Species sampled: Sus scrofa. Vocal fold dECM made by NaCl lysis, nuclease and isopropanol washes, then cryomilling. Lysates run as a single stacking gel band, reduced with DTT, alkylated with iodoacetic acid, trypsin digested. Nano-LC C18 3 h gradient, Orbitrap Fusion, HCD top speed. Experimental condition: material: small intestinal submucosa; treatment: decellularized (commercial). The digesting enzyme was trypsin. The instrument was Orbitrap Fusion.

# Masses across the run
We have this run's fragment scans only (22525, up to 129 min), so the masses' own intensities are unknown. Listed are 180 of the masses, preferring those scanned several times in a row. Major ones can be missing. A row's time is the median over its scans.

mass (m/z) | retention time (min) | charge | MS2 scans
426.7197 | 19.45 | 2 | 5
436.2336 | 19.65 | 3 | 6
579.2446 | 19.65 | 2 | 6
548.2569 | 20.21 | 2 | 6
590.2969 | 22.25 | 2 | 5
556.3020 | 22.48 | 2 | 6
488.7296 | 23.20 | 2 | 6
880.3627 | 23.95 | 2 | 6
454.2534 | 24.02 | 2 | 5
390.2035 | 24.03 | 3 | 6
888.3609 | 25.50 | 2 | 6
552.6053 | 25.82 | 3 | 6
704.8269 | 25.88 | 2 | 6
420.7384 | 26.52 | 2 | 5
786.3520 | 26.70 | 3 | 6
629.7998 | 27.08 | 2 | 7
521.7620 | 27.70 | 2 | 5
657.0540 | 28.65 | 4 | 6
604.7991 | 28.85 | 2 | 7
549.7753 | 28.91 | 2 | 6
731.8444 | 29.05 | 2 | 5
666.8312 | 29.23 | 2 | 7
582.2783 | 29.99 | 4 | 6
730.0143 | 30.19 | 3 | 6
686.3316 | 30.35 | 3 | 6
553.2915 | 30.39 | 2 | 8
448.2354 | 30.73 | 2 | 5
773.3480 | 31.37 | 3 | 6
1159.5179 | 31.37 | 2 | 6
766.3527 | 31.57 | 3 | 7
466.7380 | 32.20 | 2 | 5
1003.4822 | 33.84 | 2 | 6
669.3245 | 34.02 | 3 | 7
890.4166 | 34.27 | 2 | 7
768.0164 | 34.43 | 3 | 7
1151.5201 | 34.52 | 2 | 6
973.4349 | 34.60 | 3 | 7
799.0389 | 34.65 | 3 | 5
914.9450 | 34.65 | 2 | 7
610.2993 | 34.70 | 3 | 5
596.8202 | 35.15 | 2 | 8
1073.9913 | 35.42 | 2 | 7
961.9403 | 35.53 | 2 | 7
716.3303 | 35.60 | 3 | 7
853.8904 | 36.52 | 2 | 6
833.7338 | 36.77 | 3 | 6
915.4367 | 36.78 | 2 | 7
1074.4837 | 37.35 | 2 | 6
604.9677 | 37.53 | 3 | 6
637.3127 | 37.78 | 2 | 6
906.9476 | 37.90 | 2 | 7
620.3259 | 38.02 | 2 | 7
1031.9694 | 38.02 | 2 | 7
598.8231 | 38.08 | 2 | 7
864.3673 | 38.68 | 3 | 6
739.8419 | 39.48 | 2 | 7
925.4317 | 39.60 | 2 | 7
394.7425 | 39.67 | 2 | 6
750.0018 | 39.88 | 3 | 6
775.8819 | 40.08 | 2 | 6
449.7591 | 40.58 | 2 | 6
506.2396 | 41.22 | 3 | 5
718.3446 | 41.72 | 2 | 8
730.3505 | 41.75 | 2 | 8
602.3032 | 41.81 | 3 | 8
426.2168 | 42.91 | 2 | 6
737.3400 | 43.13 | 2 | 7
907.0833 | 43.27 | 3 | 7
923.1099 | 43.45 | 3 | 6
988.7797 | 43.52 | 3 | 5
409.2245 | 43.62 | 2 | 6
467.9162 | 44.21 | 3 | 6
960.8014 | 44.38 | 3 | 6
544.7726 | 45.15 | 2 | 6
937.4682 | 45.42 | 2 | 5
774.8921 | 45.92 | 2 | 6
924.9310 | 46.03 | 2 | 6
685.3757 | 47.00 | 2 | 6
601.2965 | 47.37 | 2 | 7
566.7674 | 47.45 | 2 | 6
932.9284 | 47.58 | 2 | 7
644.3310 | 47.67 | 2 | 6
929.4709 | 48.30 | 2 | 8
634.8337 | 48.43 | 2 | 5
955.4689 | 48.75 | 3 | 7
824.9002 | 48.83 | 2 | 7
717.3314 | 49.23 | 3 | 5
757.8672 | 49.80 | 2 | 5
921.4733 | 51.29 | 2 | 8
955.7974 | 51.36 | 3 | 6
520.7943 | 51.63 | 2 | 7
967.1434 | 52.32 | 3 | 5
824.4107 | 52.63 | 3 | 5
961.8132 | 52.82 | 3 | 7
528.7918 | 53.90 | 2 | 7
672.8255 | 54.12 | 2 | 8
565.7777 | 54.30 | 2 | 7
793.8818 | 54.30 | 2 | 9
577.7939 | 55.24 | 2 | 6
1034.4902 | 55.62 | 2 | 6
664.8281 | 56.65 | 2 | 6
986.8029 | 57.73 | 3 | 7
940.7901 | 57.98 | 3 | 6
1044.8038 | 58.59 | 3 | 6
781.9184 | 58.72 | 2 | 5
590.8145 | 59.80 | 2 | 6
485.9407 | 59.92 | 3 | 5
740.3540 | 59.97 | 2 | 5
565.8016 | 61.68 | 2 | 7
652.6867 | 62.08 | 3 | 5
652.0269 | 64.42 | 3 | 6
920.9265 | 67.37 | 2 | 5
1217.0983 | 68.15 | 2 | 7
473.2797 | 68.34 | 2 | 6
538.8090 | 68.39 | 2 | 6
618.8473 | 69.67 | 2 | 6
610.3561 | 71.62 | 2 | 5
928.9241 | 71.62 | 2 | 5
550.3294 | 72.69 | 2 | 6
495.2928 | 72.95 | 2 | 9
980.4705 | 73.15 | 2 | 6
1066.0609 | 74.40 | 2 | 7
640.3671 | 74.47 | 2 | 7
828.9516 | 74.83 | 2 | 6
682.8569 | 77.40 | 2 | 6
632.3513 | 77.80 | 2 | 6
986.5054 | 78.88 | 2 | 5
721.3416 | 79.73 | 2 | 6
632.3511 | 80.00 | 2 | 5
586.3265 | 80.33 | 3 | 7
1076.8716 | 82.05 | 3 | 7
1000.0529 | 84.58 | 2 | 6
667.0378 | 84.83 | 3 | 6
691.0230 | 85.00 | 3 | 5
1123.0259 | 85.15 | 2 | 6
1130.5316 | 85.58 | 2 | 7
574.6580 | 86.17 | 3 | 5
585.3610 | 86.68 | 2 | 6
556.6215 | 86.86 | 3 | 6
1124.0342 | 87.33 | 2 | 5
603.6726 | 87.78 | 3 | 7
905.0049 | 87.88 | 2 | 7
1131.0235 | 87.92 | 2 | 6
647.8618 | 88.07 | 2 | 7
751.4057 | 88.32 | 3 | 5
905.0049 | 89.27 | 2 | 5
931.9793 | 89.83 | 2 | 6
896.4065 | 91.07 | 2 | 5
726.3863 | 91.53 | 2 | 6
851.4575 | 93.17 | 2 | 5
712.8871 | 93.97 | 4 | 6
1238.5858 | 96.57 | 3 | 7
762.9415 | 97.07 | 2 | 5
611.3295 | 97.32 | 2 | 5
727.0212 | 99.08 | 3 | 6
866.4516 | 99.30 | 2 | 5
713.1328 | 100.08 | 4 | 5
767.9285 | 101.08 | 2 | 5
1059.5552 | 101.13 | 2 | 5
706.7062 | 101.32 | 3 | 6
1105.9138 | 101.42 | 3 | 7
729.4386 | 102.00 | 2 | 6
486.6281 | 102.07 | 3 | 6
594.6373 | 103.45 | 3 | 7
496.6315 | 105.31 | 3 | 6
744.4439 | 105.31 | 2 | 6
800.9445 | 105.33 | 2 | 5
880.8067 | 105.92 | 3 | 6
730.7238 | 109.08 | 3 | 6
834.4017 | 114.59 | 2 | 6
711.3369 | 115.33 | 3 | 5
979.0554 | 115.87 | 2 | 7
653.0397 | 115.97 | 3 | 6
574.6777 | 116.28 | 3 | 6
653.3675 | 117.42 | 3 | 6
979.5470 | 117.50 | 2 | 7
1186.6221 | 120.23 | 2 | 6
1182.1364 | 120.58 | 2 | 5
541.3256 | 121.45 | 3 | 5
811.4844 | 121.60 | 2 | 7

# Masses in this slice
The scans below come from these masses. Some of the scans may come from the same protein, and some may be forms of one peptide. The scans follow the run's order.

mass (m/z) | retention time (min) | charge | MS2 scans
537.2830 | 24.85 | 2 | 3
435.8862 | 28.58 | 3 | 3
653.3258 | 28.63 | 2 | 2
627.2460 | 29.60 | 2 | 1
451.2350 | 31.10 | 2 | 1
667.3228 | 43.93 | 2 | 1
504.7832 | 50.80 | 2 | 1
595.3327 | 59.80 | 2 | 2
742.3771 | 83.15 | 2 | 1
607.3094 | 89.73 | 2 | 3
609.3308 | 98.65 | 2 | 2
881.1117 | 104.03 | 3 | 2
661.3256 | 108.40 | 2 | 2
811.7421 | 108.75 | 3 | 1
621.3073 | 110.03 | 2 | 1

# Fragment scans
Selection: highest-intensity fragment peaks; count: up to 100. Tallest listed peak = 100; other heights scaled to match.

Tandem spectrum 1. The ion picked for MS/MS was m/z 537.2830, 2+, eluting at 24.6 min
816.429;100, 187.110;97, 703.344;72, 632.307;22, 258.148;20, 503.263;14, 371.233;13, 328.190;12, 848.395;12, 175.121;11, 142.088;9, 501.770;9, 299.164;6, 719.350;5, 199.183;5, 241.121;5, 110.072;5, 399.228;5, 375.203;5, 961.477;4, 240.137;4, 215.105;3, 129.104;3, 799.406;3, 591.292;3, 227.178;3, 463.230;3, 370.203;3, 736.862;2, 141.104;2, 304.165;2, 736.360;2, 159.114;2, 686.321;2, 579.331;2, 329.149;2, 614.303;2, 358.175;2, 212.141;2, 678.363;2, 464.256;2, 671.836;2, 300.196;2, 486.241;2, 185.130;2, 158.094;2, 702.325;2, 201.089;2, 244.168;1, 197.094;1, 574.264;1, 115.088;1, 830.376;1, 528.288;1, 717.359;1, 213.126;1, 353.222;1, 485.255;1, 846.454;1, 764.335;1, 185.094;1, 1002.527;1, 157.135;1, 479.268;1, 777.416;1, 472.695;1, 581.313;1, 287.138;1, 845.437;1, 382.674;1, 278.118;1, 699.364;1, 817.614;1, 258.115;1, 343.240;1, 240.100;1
Possible identities:
- LGSVDVQAER	0.99
Annotated peaks: 175.121 y(1), 304.165 y(2), 375.203 y(3), 503.263 y(4), 717.359 y(6), 816.429 y(7), 258.148 b(3), 158.094 y(1)-NH3, 287.138 y(2)-NH3, 358.175 y(3)-NH3, 485.255 y(4)-H2O, 486.241 y(4)-NH3, 799.406 y(7)-NH3, 240.137 b(3)-H2O, 528.288 prec-H2O²⁺, 329.149 QAE internal

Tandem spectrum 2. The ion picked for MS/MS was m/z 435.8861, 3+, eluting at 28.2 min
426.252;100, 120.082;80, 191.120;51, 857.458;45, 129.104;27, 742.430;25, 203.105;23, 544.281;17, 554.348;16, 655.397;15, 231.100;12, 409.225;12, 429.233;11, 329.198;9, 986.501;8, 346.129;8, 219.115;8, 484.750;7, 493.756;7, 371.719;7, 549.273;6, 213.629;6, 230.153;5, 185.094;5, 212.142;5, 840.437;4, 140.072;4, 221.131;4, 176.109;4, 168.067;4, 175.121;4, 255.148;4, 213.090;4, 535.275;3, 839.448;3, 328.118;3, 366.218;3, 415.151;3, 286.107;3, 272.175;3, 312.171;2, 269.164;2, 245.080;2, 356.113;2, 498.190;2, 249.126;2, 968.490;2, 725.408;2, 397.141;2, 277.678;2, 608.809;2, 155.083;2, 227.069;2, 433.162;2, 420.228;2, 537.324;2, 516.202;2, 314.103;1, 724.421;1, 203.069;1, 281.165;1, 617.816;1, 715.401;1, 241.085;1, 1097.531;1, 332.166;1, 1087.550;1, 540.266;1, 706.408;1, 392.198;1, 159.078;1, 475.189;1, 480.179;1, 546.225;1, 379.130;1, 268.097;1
Possible identities:
- AFTEDSTKPGPR	0.99
Annotated peaks: 175.121 y(1), 272.175 y(2), 329.198 y(3), 426.252 y(4), 213.629 y(4)²⁺, 554.348 y(5), 277.678 y(5)²⁺, 655.397 y(6), 742.430 y(7), 371.719 y(7)²⁺, 857.458 y(8), 429.233 y(8)²⁺, 986.501 y(9), 493.756 y(9)²⁺, 1087.550 y(10), 544.281 y(10)²⁺, 617.816 y(11)²⁺, 219.115 b(2), 255.148 y(2)-NH3, 312.171 y(3)-NH3, 409.225 y(4)-NH3, 537.324 y(5)-NH3, 269.164 y(5)-NH3²⁺, 724.421 y(7)-H2O, 725.408 y(7)-NH3, 839.448 y(8)-H2O, 840.437 y(8)-NH3, 420.228 y(8)-H2O²⁺, 968.490 y(9)-H2O, 484.750 y(9)-H2O²⁺, 535.275 y(10)-H2O²⁺, 608.809 y(11)-H2O²⁺, 546.225 b(5)-H2O, 191.120 a(2), 155.083 PG internal, 203.069 DS internal, 203.105 TE-CO internal, 212.142 TK-H2O internal, 213.090 TE-H2O internal, 221.131 FT-CO internal, 227.069 ED-H2O internal, 230.153 TK internal, 231.100 TE internal, 245.080 ED internal, 249.126 FT internal, 328.118 TED-H2O internal, 346.129 TED internal, 433.162 TEDS internal, 120.082 Imm-F

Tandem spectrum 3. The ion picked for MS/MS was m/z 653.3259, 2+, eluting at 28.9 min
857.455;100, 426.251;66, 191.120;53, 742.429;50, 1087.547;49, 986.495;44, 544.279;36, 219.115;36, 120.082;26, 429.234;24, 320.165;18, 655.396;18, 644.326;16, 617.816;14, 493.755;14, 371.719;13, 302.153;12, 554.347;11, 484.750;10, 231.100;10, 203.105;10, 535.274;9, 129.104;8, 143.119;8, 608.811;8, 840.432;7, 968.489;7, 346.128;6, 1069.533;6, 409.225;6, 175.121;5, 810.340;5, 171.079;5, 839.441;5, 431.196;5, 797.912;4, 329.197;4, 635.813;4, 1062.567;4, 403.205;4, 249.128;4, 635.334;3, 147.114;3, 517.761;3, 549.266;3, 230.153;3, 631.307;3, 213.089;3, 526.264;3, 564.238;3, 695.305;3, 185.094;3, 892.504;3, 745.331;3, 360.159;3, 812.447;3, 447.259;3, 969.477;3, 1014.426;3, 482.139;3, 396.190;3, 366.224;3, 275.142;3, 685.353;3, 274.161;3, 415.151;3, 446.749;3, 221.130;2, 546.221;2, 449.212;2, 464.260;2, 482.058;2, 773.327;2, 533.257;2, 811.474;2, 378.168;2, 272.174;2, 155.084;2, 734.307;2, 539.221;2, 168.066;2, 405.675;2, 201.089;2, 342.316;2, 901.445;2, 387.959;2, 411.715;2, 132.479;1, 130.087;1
Same neutral mass as scan 2, in a different charge state. Recurring here: scan 2's y(7)²⁺, y(8), y(8)²⁺, y(9), y(9)²⁺, y(10), y(10)²⁺ and y(11)²⁺.
Possible identities:
- AFTEDSTKPGPR	0.99
Annotated peaks: 175.121 y(1), 272.174 y(2), 329.197 y(3), 426.251 y(4), 554.347 y(5), 655.396 y(6), 742.429 y(7), 371.719 y(7)²⁺, 857.455 y(8), 429.234 y(8)²⁺, 986.495 y(9), 493.755 y(9)²⁺, 1087.547 y(10), 544.279 y(10)²⁺, 617.816 y(11)²⁺, 219.115 b(2), 320.165 b(3), 449.212 b(4), 564.238 b(5), 409.225 y(4)-NH3, 839.441 y(8)-H2O, 840.432 y(8)-NH3, 968.489 y(9)-H2O, 969.477 y(9)-NH3, 484.750 y(9)-H2O²⁺, 1069.533 y(10)-H2O, 535.274 y(10)-H2O²⁺, 608.811 y(11)-H2O²⁺, 302.153 b(3)-H2O, 431.196 b(4)-H2O, 546.221 b(5)-H2O, 734.307 b(7)-H2O, 191.120 a(2), 644.326 prec-H2O²⁺, 155.084 PG internal, 203.105 TE-CO internal, 213.089 TE-H2O internal, 221.130 FT-CO internal, 230.153 TK internal, 231.100 TE internal, 249.128 FT internal, 346.128 TED internal, 360.159 FTE-H2O internal, 378.168 FTE internal, 120.082 Imm-F

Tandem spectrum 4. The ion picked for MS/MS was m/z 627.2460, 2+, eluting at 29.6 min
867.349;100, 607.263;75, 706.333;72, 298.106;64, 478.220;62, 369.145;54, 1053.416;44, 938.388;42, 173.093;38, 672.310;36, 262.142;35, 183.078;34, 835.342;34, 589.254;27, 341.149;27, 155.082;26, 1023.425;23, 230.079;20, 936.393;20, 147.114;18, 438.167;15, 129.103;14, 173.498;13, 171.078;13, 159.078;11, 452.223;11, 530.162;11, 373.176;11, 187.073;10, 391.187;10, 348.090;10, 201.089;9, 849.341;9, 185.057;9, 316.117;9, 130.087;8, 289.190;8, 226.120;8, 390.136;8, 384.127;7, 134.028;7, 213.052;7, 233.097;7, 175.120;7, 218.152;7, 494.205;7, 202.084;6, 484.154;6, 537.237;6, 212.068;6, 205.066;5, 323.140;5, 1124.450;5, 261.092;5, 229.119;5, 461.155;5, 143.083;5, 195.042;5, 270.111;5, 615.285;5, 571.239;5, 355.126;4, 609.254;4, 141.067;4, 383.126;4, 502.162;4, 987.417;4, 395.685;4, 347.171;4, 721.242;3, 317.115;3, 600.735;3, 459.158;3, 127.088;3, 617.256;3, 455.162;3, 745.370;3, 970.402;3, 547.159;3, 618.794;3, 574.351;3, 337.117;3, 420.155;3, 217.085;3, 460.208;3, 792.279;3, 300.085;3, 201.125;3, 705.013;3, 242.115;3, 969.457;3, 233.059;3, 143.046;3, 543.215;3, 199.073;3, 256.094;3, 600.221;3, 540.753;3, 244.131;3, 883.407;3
Possible identities:
- EADAC[Carboxymethyl]VESEDK	0.99
Annotated peaks: 147.114 y(1), 262.142 y(2), 391.187 y(3), 478.220 y(4), 607.263 y(5), 706.333 y(6), 867.349 y(7), 938.388 y(8), 1053.416 y(9), 1124.450 y(10), 201.089 b(2), 316.117 b(3), 129.103 y(1)-H2O, 130.087 y(1)-NH3, 244.131 y(2)-H2O, 373.176 y(3)-H2O, 460.208 y(4)-H2O, 589.254 y(5)-H2O, 849.341 y(7)-H2O, 183.078 b(2)-H2O, 298.106 b(3)-H2O, 369.145 b(4)-H2O, 530.162 b(5)-H2O, 173.093 a(2), 159.078 AD-CO internal, 187.073 AD internal, 199.073 ES-H2O internal, 201.125 VE-CO internal, 205.066 AC[Carboxymethyl]-CO internal, 217.085 ES internal, 229.119 VE internal, 233.059 AC[Carboxymethyl] internal, 233.097 C[Carboxymethyl]V-CO internal, 261.092 C[Carboxymethyl]V internal, 348.090 DAC[Carboxymethyl] internal, 390.136 C[Carboxymethyl]VE internal, 461.155 ESED internal

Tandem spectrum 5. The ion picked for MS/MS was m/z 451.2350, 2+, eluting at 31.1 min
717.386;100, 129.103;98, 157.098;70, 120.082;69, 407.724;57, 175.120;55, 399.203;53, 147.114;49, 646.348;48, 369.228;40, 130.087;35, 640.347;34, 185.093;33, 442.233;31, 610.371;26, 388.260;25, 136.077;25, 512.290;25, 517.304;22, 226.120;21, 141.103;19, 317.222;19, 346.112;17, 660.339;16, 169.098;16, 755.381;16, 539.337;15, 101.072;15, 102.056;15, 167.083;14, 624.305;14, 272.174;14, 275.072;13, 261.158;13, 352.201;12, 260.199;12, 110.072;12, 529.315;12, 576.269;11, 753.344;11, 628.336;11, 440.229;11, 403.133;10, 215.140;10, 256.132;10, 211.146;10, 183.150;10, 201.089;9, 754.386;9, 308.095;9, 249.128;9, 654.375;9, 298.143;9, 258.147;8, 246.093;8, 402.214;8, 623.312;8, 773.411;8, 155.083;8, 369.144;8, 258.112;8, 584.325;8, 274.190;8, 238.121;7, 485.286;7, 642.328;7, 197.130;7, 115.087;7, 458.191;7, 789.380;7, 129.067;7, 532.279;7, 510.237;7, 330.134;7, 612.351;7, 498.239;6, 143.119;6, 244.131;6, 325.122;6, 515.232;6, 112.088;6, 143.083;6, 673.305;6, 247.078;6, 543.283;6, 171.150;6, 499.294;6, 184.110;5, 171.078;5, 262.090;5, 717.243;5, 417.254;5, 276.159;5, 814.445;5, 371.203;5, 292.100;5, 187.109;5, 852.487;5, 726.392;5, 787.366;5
Possible identities:
- SPAEEAGLK	0.99
Annotated peaks: 147.114 y(1), 260.199 y(2), 317.222 y(3), 388.260 y(4), 517.304 y(5), 646.348 y(6), 717.386 y(7), 814.445 y(8), 407.724 y(8)²⁺, 185.093 b(2), 256.132 b(3), 129.103 y(1)-H2O, 130.087 y(1)-NH3, 499.294 y(5)-H2O, 628.336 y(6)-H2O, 167.083 b(2)-H2O, 238.121 b(3)-H2O, 157.098 a(2), 442.233 prec-H2O²⁺, 258.112 EAG internal, 298.143 PAE internal, 330.134 AEE internal, 102.056 Imm-E

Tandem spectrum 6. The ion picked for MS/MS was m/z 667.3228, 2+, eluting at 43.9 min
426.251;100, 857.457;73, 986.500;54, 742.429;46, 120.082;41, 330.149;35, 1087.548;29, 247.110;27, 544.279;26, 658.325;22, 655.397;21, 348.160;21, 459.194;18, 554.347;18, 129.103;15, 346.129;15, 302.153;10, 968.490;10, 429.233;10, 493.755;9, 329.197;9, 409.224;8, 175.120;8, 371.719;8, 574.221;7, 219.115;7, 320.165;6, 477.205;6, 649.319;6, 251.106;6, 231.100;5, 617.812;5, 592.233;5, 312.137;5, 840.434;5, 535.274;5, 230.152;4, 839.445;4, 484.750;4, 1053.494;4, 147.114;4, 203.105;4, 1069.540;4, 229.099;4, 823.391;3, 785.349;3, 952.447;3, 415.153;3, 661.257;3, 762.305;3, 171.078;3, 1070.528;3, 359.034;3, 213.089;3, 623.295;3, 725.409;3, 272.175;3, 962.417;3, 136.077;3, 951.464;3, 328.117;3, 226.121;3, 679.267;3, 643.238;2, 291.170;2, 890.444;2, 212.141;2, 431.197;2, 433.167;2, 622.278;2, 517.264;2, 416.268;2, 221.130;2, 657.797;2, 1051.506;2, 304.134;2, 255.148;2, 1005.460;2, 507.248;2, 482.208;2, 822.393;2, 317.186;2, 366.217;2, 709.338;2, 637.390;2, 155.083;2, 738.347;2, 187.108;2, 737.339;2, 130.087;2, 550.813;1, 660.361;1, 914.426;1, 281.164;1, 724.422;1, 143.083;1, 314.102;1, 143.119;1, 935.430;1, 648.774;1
Compared with scan 3, this peptide measures about 27.99 Da heavier. The peaks in common include that scan's y(7)²⁺, y(8), y(8)²⁺, y(9), y(9)²⁺, y(10), y(10)²⁺ and y(11)²⁺. Shifted by that mass: that scan's b(2) to 247.110, b(3) to 348.160, b(4) to 477.205, b(5) to 592.233.
Possible identities:
- [Formyl]-AFTEDSTKPGPR	0.85
Annotated peaks: 175.120 y(1), 272.175 y(2), 329.197 y(3), 426.251 y(4), 554.347 y(5), 655.397 y(6), 742.429 y(7), 371.719 y(7)²⁺, 857.457 y(8), 429.233 y(8)²⁺, 986.500 y(9), 493.755 y(9)²⁺, 1087.548 y(10), 544.279 y(10)²⁺, 617.812 y(11)²⁺, 247.110 b(2), 348.160 b(3), 477.205 b(4), 592.233 b(5), 679.267 b(6), 1005.460 b(9), 255.148 y(2)-NH3, 409.224 y(4)-NH3, 637.390 y(6)-H2O, 724.422 y(7)-H2O, 725.409 y(7)-NH3, 839.445 y(8)-H2O, 840.434 y(8)-NH3, 968.490 y(9)-H2O, 484.750 y(9)-H2O²⁺, 1069.540 y(10)-H2O, 1070.528 y(10)-NH3, 535.274 y(10)-H2O²⁺, 229.099 b(2)-H2O, 330.149 b(3)-H2O, 459.194 b(4)-H2O, 574.221 b(5)-H2O, 661.257 b(6)-H2O, 762.305 b(7)-H2O, 219.115 a(2), 320.165 a(3), 658.325 prec-H2O²⁺, 155.083 PG internal, 203.105 TE-CO internal, 212.141 TK-H2O internal, 213.089 TE-H2O internal, 230.152 TK internal, 231.100 TE internal, 317.186 STK internal, 328.117 TED-H2O internal, 346.129 TED internal, 120.082 Imm-F

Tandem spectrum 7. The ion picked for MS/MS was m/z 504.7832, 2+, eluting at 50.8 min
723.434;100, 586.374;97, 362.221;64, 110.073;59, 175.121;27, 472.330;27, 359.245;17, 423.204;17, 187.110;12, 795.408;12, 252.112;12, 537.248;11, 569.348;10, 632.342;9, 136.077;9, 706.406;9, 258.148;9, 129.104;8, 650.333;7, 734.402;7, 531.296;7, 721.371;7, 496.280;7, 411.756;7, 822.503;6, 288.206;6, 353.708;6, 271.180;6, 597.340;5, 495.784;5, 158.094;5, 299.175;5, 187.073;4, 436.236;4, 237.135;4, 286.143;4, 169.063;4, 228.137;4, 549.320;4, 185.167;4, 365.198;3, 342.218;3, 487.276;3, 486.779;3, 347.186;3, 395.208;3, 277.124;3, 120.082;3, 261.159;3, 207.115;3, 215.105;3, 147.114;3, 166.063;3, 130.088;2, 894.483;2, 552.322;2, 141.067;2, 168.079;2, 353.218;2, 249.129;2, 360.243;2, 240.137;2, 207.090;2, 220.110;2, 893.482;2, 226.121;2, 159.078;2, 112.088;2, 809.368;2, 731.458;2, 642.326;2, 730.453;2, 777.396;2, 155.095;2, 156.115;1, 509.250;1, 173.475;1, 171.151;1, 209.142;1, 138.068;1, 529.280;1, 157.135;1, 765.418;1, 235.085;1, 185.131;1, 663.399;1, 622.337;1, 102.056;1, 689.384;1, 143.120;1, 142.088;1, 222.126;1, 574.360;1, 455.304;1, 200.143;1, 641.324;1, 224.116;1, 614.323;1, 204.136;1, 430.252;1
Possible identities:
- [Formyl]-SAVHNLALR	0.80
- S[Formyl]AVHNLALR	0.05
The site of the modification is ambiguous.
Annotated peaks (best match): 175.121 y(1), 288.206 y(2), 359.245 y(3), 472.330 y(4), 586.374 y(5), 723.434 y(6), 362.221 y(6)²⁺, 822.503 y(7), 411.756 y(7)²⁺, 187.073 b(2), 286.143 b(3), 423.204 b(4), 537.248 b(5), 650.333 b(6), 721.371 b(7), 158.094 y(1)-NH3, 271.180 y(2)-NH3, 342.218 y(3)-NH3, 455.304 y(4)-NH3, 569.348 y(5)-NH3, 706.406 y(6)-NH3, 353.708 y(6)-NH3²⁺, 169.063 b(2)-H2O, 159.078 a(2), 258.148 a(3), 395.208 a(4), 509.250 a(5), 622.337 a(6), 495.784 prec-H2O²⁺, 496.280 prec-NH3²⁺, 157.135 LA-CO internal, 185.131 LA internal, 200.143 NL-CO internal, 209.142 VH-CO internal, 224.116 HN-CO internal, 228.137 NL internal, 237.135 VH internal, 252.112 HN internal, 299.175 NLA internal, 365.198 HNL internal, 436.236 HNLA internal, 110.073 Imm-H, 112.088 Imm-R-NH3

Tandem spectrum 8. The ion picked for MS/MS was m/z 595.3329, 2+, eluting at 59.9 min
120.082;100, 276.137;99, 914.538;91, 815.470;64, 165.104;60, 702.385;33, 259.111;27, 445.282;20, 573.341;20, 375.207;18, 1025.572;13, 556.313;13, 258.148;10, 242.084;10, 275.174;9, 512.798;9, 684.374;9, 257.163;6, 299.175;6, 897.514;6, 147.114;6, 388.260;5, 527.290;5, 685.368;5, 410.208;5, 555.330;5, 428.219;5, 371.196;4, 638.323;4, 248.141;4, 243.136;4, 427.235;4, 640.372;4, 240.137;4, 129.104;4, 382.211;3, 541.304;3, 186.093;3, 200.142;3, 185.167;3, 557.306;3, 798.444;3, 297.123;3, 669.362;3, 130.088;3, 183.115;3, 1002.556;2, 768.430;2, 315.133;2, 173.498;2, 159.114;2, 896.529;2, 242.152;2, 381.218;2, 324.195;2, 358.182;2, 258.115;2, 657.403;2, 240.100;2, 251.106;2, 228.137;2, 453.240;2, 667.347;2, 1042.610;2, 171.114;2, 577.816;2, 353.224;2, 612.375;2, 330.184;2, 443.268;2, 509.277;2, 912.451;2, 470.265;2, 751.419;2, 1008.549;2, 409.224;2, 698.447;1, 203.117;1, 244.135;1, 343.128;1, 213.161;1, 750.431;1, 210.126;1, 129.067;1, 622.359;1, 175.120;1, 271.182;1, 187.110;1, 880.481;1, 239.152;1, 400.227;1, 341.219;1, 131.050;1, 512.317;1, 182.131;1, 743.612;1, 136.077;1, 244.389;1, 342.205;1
Possible identities:
- FQVLEQGLQK	0.99
Annotated peaks: 147.114 y(1), 275.174 y(2), 388.260 y(3), 445.282 y(4), 573.341 y(5), 702.385 y(6), 815.470 y(7), 914.538 y(8), 1042.610 y(9), 276.137 b(2), 375.207 b(3), 129.104 y(1)-H2O, 130.088 y(1)-NH3, 257.163 y(2)-H2O, 258.148 y(2)-NH3, 556.313 y(5)-NH3, 684.374 y(6)-H2O, 798.444 y(7)-NH3, 896.529 y(8)-H2O, 897.514 y(8)-NH3, 1025.572 y(9)-NH3, 512.798 y(9)-H2O²⁺, 259.111 b(2)-NH3, 358.182 b(3)-NH3, 248.141 a(2), 171.114 GL internal, 185.167 VL-CO internal, 200.142 QV-CO internal, 213.161 VL internal, 228.137 QV internal, 242.152 LQ internal, 243.136 LE internal, 297.123 EQG-H2O internal, 299.175 QGL internal, 315.133 EQG internal, 324.195 VLE-H2O internal, 341.219 QVL internal, 342.205 VLE internal, 371.196 LEQ internal, 427.235 QGLQ internal, 428.219 LEQG internal, 470.265 QVLE internal, 120.082 Imm-F

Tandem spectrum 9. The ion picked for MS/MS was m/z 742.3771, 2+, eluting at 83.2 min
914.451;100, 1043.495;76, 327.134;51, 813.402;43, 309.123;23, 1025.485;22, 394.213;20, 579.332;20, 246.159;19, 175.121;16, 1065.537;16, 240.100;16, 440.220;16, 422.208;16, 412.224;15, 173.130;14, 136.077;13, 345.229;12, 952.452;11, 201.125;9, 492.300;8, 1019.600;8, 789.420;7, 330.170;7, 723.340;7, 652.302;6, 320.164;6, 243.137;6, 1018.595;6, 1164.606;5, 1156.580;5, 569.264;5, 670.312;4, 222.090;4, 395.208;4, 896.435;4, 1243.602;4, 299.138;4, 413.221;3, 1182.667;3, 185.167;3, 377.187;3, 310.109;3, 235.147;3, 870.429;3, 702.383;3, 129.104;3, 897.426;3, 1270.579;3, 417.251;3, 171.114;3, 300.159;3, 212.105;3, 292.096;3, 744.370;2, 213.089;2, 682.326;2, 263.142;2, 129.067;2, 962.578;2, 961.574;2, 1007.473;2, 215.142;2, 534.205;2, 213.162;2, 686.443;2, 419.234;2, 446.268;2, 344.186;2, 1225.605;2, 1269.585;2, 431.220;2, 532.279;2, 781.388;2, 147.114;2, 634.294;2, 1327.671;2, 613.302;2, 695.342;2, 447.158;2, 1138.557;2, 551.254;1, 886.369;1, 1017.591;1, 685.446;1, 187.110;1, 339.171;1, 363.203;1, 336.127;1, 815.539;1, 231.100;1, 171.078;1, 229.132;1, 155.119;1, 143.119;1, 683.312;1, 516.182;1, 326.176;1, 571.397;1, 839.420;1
Possible identities:
- GVYVLM[Dioxidation]SGLDLER	0.40
Annotated peaks: 175.121 y(1), 417.251 y(3), 532.279 y(4), 702.383 y(6), 789.420 y(7), 952.452 y(8), 1065.537 y(9), 1164.606 y(10), 1327.671 y(11), 320.164 b(3), 419.234 b(4), 129.104 a(2), 136.077 Imm-Y

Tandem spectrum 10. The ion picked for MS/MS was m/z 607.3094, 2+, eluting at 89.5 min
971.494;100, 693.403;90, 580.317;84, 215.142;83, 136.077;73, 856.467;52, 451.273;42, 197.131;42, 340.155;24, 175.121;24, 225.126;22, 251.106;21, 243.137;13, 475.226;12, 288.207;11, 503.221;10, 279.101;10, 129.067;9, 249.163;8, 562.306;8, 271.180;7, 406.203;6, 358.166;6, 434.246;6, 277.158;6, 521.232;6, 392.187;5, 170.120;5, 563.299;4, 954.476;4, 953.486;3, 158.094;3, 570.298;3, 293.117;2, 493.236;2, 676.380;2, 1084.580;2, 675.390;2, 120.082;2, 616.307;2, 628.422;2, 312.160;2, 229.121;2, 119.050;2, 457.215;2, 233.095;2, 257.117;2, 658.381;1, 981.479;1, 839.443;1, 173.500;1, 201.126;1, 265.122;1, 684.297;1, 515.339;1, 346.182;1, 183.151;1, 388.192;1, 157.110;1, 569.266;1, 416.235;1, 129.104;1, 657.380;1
Possible identities:
- EIDYLEYLR	0.99
Annotated peaks: 175.121 y(1), 288.207 y(2), 451.273 y(3), 580.317 y(4), 693.403 y(5), 856.467 y(6), 971.494 y(7), 1084.580 y(8), 243.137 b(2), 358.166 b(3), 521.232 b(4), 157.110 y(1)-H2O, 158.094 y(1)-NH3, 271.180 y(2)-NH3, 434.246 y(3)-NH3, 562.306 y(4)-H2O, 675.390 y(5)-H2O, 676.380 y(5)-NH3, 839.443 y(6)-NH3, 953.486 y(7)-H2O, 954.476 y(7)-NH3, 225.126 b(2)-H2O, 340.155 b(3)-H2O, 503.221 b(4)-H2O, 616.307 b(5)-H2O, 215.142 a(2), 493.236 a(4), 201.126 ID-CO internal, 229.121 ID internal, 249.163 YL-CO internal, 251.106 DY-CO internal, 265.122 EY-CO internal, 277.158 YL internal, 279.101 DY internal, 293.117 EY internal, 388.192 YLE-H2O internal, 392.187 IDY internal, 406.203 YLE internal, 569.266 YLEY internal, 136.077 Imm-Y

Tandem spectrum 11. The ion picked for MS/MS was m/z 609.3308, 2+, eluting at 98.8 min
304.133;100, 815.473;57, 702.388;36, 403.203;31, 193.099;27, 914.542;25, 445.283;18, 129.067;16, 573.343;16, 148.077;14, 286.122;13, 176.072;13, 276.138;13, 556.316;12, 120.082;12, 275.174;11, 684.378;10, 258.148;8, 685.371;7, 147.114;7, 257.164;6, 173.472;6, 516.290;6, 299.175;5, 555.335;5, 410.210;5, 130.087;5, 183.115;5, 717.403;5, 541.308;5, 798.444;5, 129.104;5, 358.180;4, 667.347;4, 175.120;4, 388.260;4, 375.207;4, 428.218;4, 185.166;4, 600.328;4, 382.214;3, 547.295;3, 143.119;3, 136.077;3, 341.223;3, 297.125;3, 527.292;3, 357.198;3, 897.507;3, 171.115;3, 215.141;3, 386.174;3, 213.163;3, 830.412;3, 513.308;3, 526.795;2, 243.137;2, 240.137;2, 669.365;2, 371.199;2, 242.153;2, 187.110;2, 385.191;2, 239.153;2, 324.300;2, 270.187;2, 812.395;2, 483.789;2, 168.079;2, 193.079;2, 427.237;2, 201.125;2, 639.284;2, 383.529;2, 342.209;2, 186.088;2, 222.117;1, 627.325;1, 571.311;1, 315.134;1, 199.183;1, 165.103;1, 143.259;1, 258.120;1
Against scan 8, the neutral mass is about 28.00 Da heavier. Shared peaks include scan 8's y(1), y(2), y(3), y(4), y(5), y(6), y(7) and y(8). Moved by the same mass: scan 8's b(2) to 304.133, b(3) to 403.203.
Possible identities:
- [Formyl]-FQVLEQGLQK	0.85
Annotated peaks: 147.114 y(1), 275.174 y(2), 388.260 y(3), 445.283 y(4), 573.343 y(5), 702.388 y(6), 815.473 y(7), 914.542 y(8), 176.072 b(1), 304.133 b(2), 403.203 b(3), 516.290 b(4), 830.412 b(7), 129.104 y(1)-H2O, 130.087 y(1)-NH3, 257.164 y(2)-H2O, 258.148 y(2)-NH3, 556.316 y(5)-NH3, 684.378 y(6)-H2O, 798.444 y(7)-NH3, 897.507 y(8)-NH3, 286.122 b(2)-H2O, 385.191 b(3)-H2O, 386.174 b(3)-NH3, 627.325 b(5)-H2O, 148.077 a(1), 276.138 a(2), 375.207 a(3), 600.328 prec-H2O²⁺, 143.119 GL-CO internal, 171.115 GL internal, 185.166 VL-CO internal, 186.088 QG internal, 213.163 VL internal, 215.141 LE-CO internal, 242.153 LQ internal, 243.137 LE internal, 297.125 EQG-H2O internal, 299.175 QGL internal, 315.134 EQG internal, 341.223 QVL internal, 342.209 VLE internal, 371.199 LEQ internal, 427.237 QGLQ internal, 428.218 LEQG internal, 120.082 Imm-F

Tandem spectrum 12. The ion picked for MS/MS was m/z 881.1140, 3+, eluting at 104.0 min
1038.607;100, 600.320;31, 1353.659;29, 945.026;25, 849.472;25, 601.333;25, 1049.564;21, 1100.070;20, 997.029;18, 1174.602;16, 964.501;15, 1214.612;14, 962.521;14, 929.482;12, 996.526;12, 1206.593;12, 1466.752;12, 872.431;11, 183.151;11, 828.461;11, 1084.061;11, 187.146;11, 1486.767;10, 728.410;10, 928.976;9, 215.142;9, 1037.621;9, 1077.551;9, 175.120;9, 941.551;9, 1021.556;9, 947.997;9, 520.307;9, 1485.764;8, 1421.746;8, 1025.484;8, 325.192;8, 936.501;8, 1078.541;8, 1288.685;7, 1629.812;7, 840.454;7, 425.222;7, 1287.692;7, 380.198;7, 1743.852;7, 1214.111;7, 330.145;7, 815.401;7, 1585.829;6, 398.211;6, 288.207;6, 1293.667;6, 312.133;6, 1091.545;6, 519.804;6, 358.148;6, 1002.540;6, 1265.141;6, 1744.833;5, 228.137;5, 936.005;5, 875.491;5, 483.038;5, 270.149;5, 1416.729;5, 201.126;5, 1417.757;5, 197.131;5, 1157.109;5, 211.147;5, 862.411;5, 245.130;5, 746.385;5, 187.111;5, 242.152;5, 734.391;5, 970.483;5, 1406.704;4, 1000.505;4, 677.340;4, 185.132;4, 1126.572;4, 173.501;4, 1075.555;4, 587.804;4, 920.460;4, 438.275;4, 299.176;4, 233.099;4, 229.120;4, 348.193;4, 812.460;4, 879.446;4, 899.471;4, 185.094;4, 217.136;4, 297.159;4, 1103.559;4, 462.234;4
Possible identities:
- ITC[Carboxymethyl]VYDPLGTVKEDSLPSVFFPR	0.90
Annotated peaks: 175.120 y(1), 849.472 y(7), 1293.667 y(11), 1421.746 y(12), 945.026 y(17)²⁺, 1002.540 y(18)²⁺, 1084.061 y(19)²⁺, 1214.111 y(21)²⁺, 215.142 b(2), 734.391 y(6)-H2O, 936.005 y(17)-H2O²⁺, 936.501 y(17)-NH3²⁺, 1075.555 y(19)-NH3²⁺, 197.131 b(2)-H2O, 358.148 b(3)-H2O, 1103.559 b(20)-NH3²⁺, 187.146 a(2), 1214.612 y(21)²⁺ isotope
Probable second peptide in the scan: LSFLYLDHNALESVPLNLPESLR/3 at m/z 880.81, with 201.126 b(2), 288.207 y(2), 348.193 b(3), 601.333 y(5), 828.461 y(7), 941.551 y(8), 1038.607 y(9), 1174.602 b(10), 1287.692 b(11), 1416.729 b(12)

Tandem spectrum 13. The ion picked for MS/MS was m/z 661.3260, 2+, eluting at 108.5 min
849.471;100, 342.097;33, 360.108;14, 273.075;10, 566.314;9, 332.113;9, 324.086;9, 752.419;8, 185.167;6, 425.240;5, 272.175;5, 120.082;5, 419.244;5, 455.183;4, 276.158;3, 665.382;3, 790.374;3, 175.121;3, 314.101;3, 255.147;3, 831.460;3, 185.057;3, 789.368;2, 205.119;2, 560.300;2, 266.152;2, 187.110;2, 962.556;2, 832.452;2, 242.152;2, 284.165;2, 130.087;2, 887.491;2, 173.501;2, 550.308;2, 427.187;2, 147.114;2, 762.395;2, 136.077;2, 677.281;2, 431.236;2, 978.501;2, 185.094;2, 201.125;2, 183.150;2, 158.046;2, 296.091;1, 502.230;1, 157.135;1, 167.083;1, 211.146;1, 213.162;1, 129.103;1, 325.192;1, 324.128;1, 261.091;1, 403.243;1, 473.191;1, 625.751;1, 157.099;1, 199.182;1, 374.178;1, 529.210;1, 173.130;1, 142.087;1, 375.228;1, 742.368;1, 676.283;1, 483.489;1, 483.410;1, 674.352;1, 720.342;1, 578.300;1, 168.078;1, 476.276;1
Possible identities:
- [Formyl]-EDSLPSVFFPR	0.85
Annotated peaks: 175.121 y(1), 272.175 y(2), 419.244 y(3), 566.314 y(4), 665.382 y(5), 752.419 y(6), 849.471 y(7), 425.240 y(7)²⁺, 962.556 y(8), 158.046 b(1), 273.075 b(2), 360.108 b(3), 473.191 b(4), 255.147 y(2)-NH3, 831.460 y(7)-H2O, 832.452 y(7)-NH3, 342.097 b(3)-H2O, 455.183 b(4)-H2O, 332.113 a(3), 157.099 PS-CO internal, 167.083 PS-H2O internal, 173.130 SL-CO internal, 183.150 LP-CO internal, 185.094 PS internal, 187.110 SV internal, 201.125 SL internal, 211.146 LP internal, 266.152 PSV-H2O internal, 284.165 PSV internal, 431.236 PSVF internal, 578.300 PSVFF internal, 120.082 Imm-F

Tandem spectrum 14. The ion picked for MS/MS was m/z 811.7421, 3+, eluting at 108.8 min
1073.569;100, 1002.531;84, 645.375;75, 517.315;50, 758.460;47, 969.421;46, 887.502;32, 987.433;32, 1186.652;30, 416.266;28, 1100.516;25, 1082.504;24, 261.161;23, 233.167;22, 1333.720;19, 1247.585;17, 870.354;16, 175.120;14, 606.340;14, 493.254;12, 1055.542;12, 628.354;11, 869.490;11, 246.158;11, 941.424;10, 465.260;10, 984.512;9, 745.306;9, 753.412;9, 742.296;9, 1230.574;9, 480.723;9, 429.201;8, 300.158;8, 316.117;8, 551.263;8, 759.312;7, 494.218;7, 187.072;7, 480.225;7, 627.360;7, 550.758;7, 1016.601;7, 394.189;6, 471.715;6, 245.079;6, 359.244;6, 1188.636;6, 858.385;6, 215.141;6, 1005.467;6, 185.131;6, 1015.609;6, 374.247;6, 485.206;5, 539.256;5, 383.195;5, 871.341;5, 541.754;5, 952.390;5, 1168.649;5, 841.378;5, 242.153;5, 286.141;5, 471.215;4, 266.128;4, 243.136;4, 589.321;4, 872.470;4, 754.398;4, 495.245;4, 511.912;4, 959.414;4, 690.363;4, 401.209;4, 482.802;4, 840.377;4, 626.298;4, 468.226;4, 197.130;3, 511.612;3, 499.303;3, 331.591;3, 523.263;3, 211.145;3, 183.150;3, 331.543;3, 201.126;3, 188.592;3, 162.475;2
Possible identities:
- ELC[Trioxidation]TQHQVLFIADEIQTGLAR	0.85
Annotated peaks: 175.120 y(1), 246.158 y(2), 359.244 y(3), 416.266 y(4), 517.315 y(5), 645.375 y(6), 758.460 y(7), 887.502 y(8), 1002.531 y(9), 1073.569 y(10), 1186.652 y(11), 1333.720 y(12), 243.136 b(2), 987.433 b(8), 494.218 b(8)²⁺, 1100.516 b(9), 550.758 b(9)²⁺, 1247.585 b(10), 499.303 y(5)-H2O, 627.360 y(6)-H2O, 628.354 y(6)-NH3, 869.490 y(8)-H2O, 984.512 y(9)-H2O, 493.254 y(9)-NH3²⁺, 1168.649 y(11)-H2O, 742.296 b(6)-H2O, 870.354 b(7)-H2O, 871.341 b(7)-NH3, 969.421 b(8)-H2O, 1082.504 b(9)-H2O, 541.754 b(9)-H2O²⁺, 215.141 a(2), 185.131 IA internal, 187.072 AD internal, 233.167 LF-CO internal, 242.153 IQ internal, 245.079 DE internal, 261.161 LF internal, 266.128 QH internal, 300.158 IAD internal, 316.117 ADE internal, 374.247 LFI internal, 394.189 QHQ internal, 429.201 IADE internal, 551.263 b(9)²⁺ isotope

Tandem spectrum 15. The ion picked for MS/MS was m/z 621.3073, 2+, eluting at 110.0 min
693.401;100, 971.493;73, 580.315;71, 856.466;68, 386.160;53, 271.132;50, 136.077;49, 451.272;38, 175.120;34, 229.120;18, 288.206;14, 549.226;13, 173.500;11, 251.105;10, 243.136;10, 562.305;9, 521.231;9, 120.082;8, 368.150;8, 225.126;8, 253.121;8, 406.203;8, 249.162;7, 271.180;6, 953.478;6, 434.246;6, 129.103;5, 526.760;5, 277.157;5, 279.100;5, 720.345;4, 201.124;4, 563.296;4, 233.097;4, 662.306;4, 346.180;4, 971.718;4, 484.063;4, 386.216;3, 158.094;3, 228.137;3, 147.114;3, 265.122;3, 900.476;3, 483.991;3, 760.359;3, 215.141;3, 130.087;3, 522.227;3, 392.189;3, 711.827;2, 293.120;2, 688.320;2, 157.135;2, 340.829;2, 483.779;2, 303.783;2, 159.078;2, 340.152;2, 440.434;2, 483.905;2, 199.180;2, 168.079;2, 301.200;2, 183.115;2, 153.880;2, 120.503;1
Compared with scan 10, the neutral mass is about 28.00 Da heavier. Recurring here: that scan's y(1), y(2), y(3), y(4), y(5), y(6) and y(7). Moved by the same mass: that scan's b(2) to 271.132, b(3) to 386.160, b(4) to 549.226.
Possible identities:
- [Formyl]-EIDYLEYLR	0.90
Annotated peaks: 175.120 y(1), 288.206 y(2), 451.272 y(3), 580.315 y(4), 693.401 y(5), 856.466 y(6), 971.493 y(7), 271.132 b(2), 386.160 b(3), 549.226 b(4), 662.306 b(5), 158.094 y(1)-NH3, 271.180 y(2)-NH3, 434.246 y(3)-NH3, 562.305 y(4)-H2O, 953.478 y(7)-H2O, 253.121 b(2)-H2O, 368.150 b(3)-H2O, 243.136 a(2), 521.231 a(4), 201.124 ID-CO internal, 229.120 ID internal, 249.162 YL-CO internal, 251.105 DY-CO internal, 277.157 YL internal, 279.100 DY internal, 392.189 IDY internal, 406.203 YLE internal, 136.077 Imm-Y

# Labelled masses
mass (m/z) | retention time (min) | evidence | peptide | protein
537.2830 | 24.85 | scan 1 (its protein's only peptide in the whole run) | LGSVDVQAER | MAM domain-containing protein (A0A4X1SD52) (rests on one peptide)
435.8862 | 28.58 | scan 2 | AFTEDSTKPGPR | Olfactomedin-like domain-containing protein (A0A8D1EEP1)
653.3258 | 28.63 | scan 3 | AFTEDSTKPGPR | Olfactomedin-like domain-containing protein (A0A8D1EEP1)
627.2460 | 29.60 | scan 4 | EADAC[Carboxymethyl]VESEDK | Olfactomedin-like domain-containing protein (A0A8D1EEP1)
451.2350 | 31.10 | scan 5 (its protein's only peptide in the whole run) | SPAEEAGLK | PDZK1 (rests on one peptide)
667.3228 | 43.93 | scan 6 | [Formyl]-AFTEDSTKPGPR | Olfactomedin-like domain-containing protein (A0A8D1EEP1)
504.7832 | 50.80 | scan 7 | [Formyl]-SAVHNLALR (site uncertain) | Olfactomedin-like domain-containing protein (A0A8D1EEP1)
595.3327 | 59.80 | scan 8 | FQVLEQGLQK | Olfactomedin-like domain-containing protein (A0A8D1EEP1)
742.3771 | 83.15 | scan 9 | GVYVLM[Dioxidation]SGLDLER (only a guess) | KNSTRN, if the peptide is right
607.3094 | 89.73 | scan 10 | EIDYLEYLR | Olfactomedin-like domain-containing protein (A0A8D1EEP1)
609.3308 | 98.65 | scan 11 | [Formyl]-FQVLEQGLQK | Olfactomedin-like domain-containing protein (A0A8D1EEP1)
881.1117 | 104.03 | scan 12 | ITC[Carboxymethyl]VYDPLGTVKEDSLPSVFFPR | Olfactomedin-like domain-containing protein (A0A8D1EEP1)
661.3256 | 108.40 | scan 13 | [Formyl]-EDSLPSVFFPR | Olfactomedin-like domain-containing protein (A0A8D1EEP1)
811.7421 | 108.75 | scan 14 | ELC[Trioxidation]TQHQVLFIADEIQTGLAR | Ornithine aminotransferase (B0LY44)
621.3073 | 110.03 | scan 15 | [Formyl]-EIDYLEYLR | Olfactomedin-like domain-containing protein (A0A8D1EEP1)

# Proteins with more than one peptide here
- Scans 2, 3, 4, 6, 7, 8, 10, 11, 12, 13 and 15: 7 peptides of Olfactomedin-like domain-containing protein (A0A8D1EEP1). These scans cover residues 39-48, 83-91, 98-117, 194-205 and 341-363 of its 402 residues.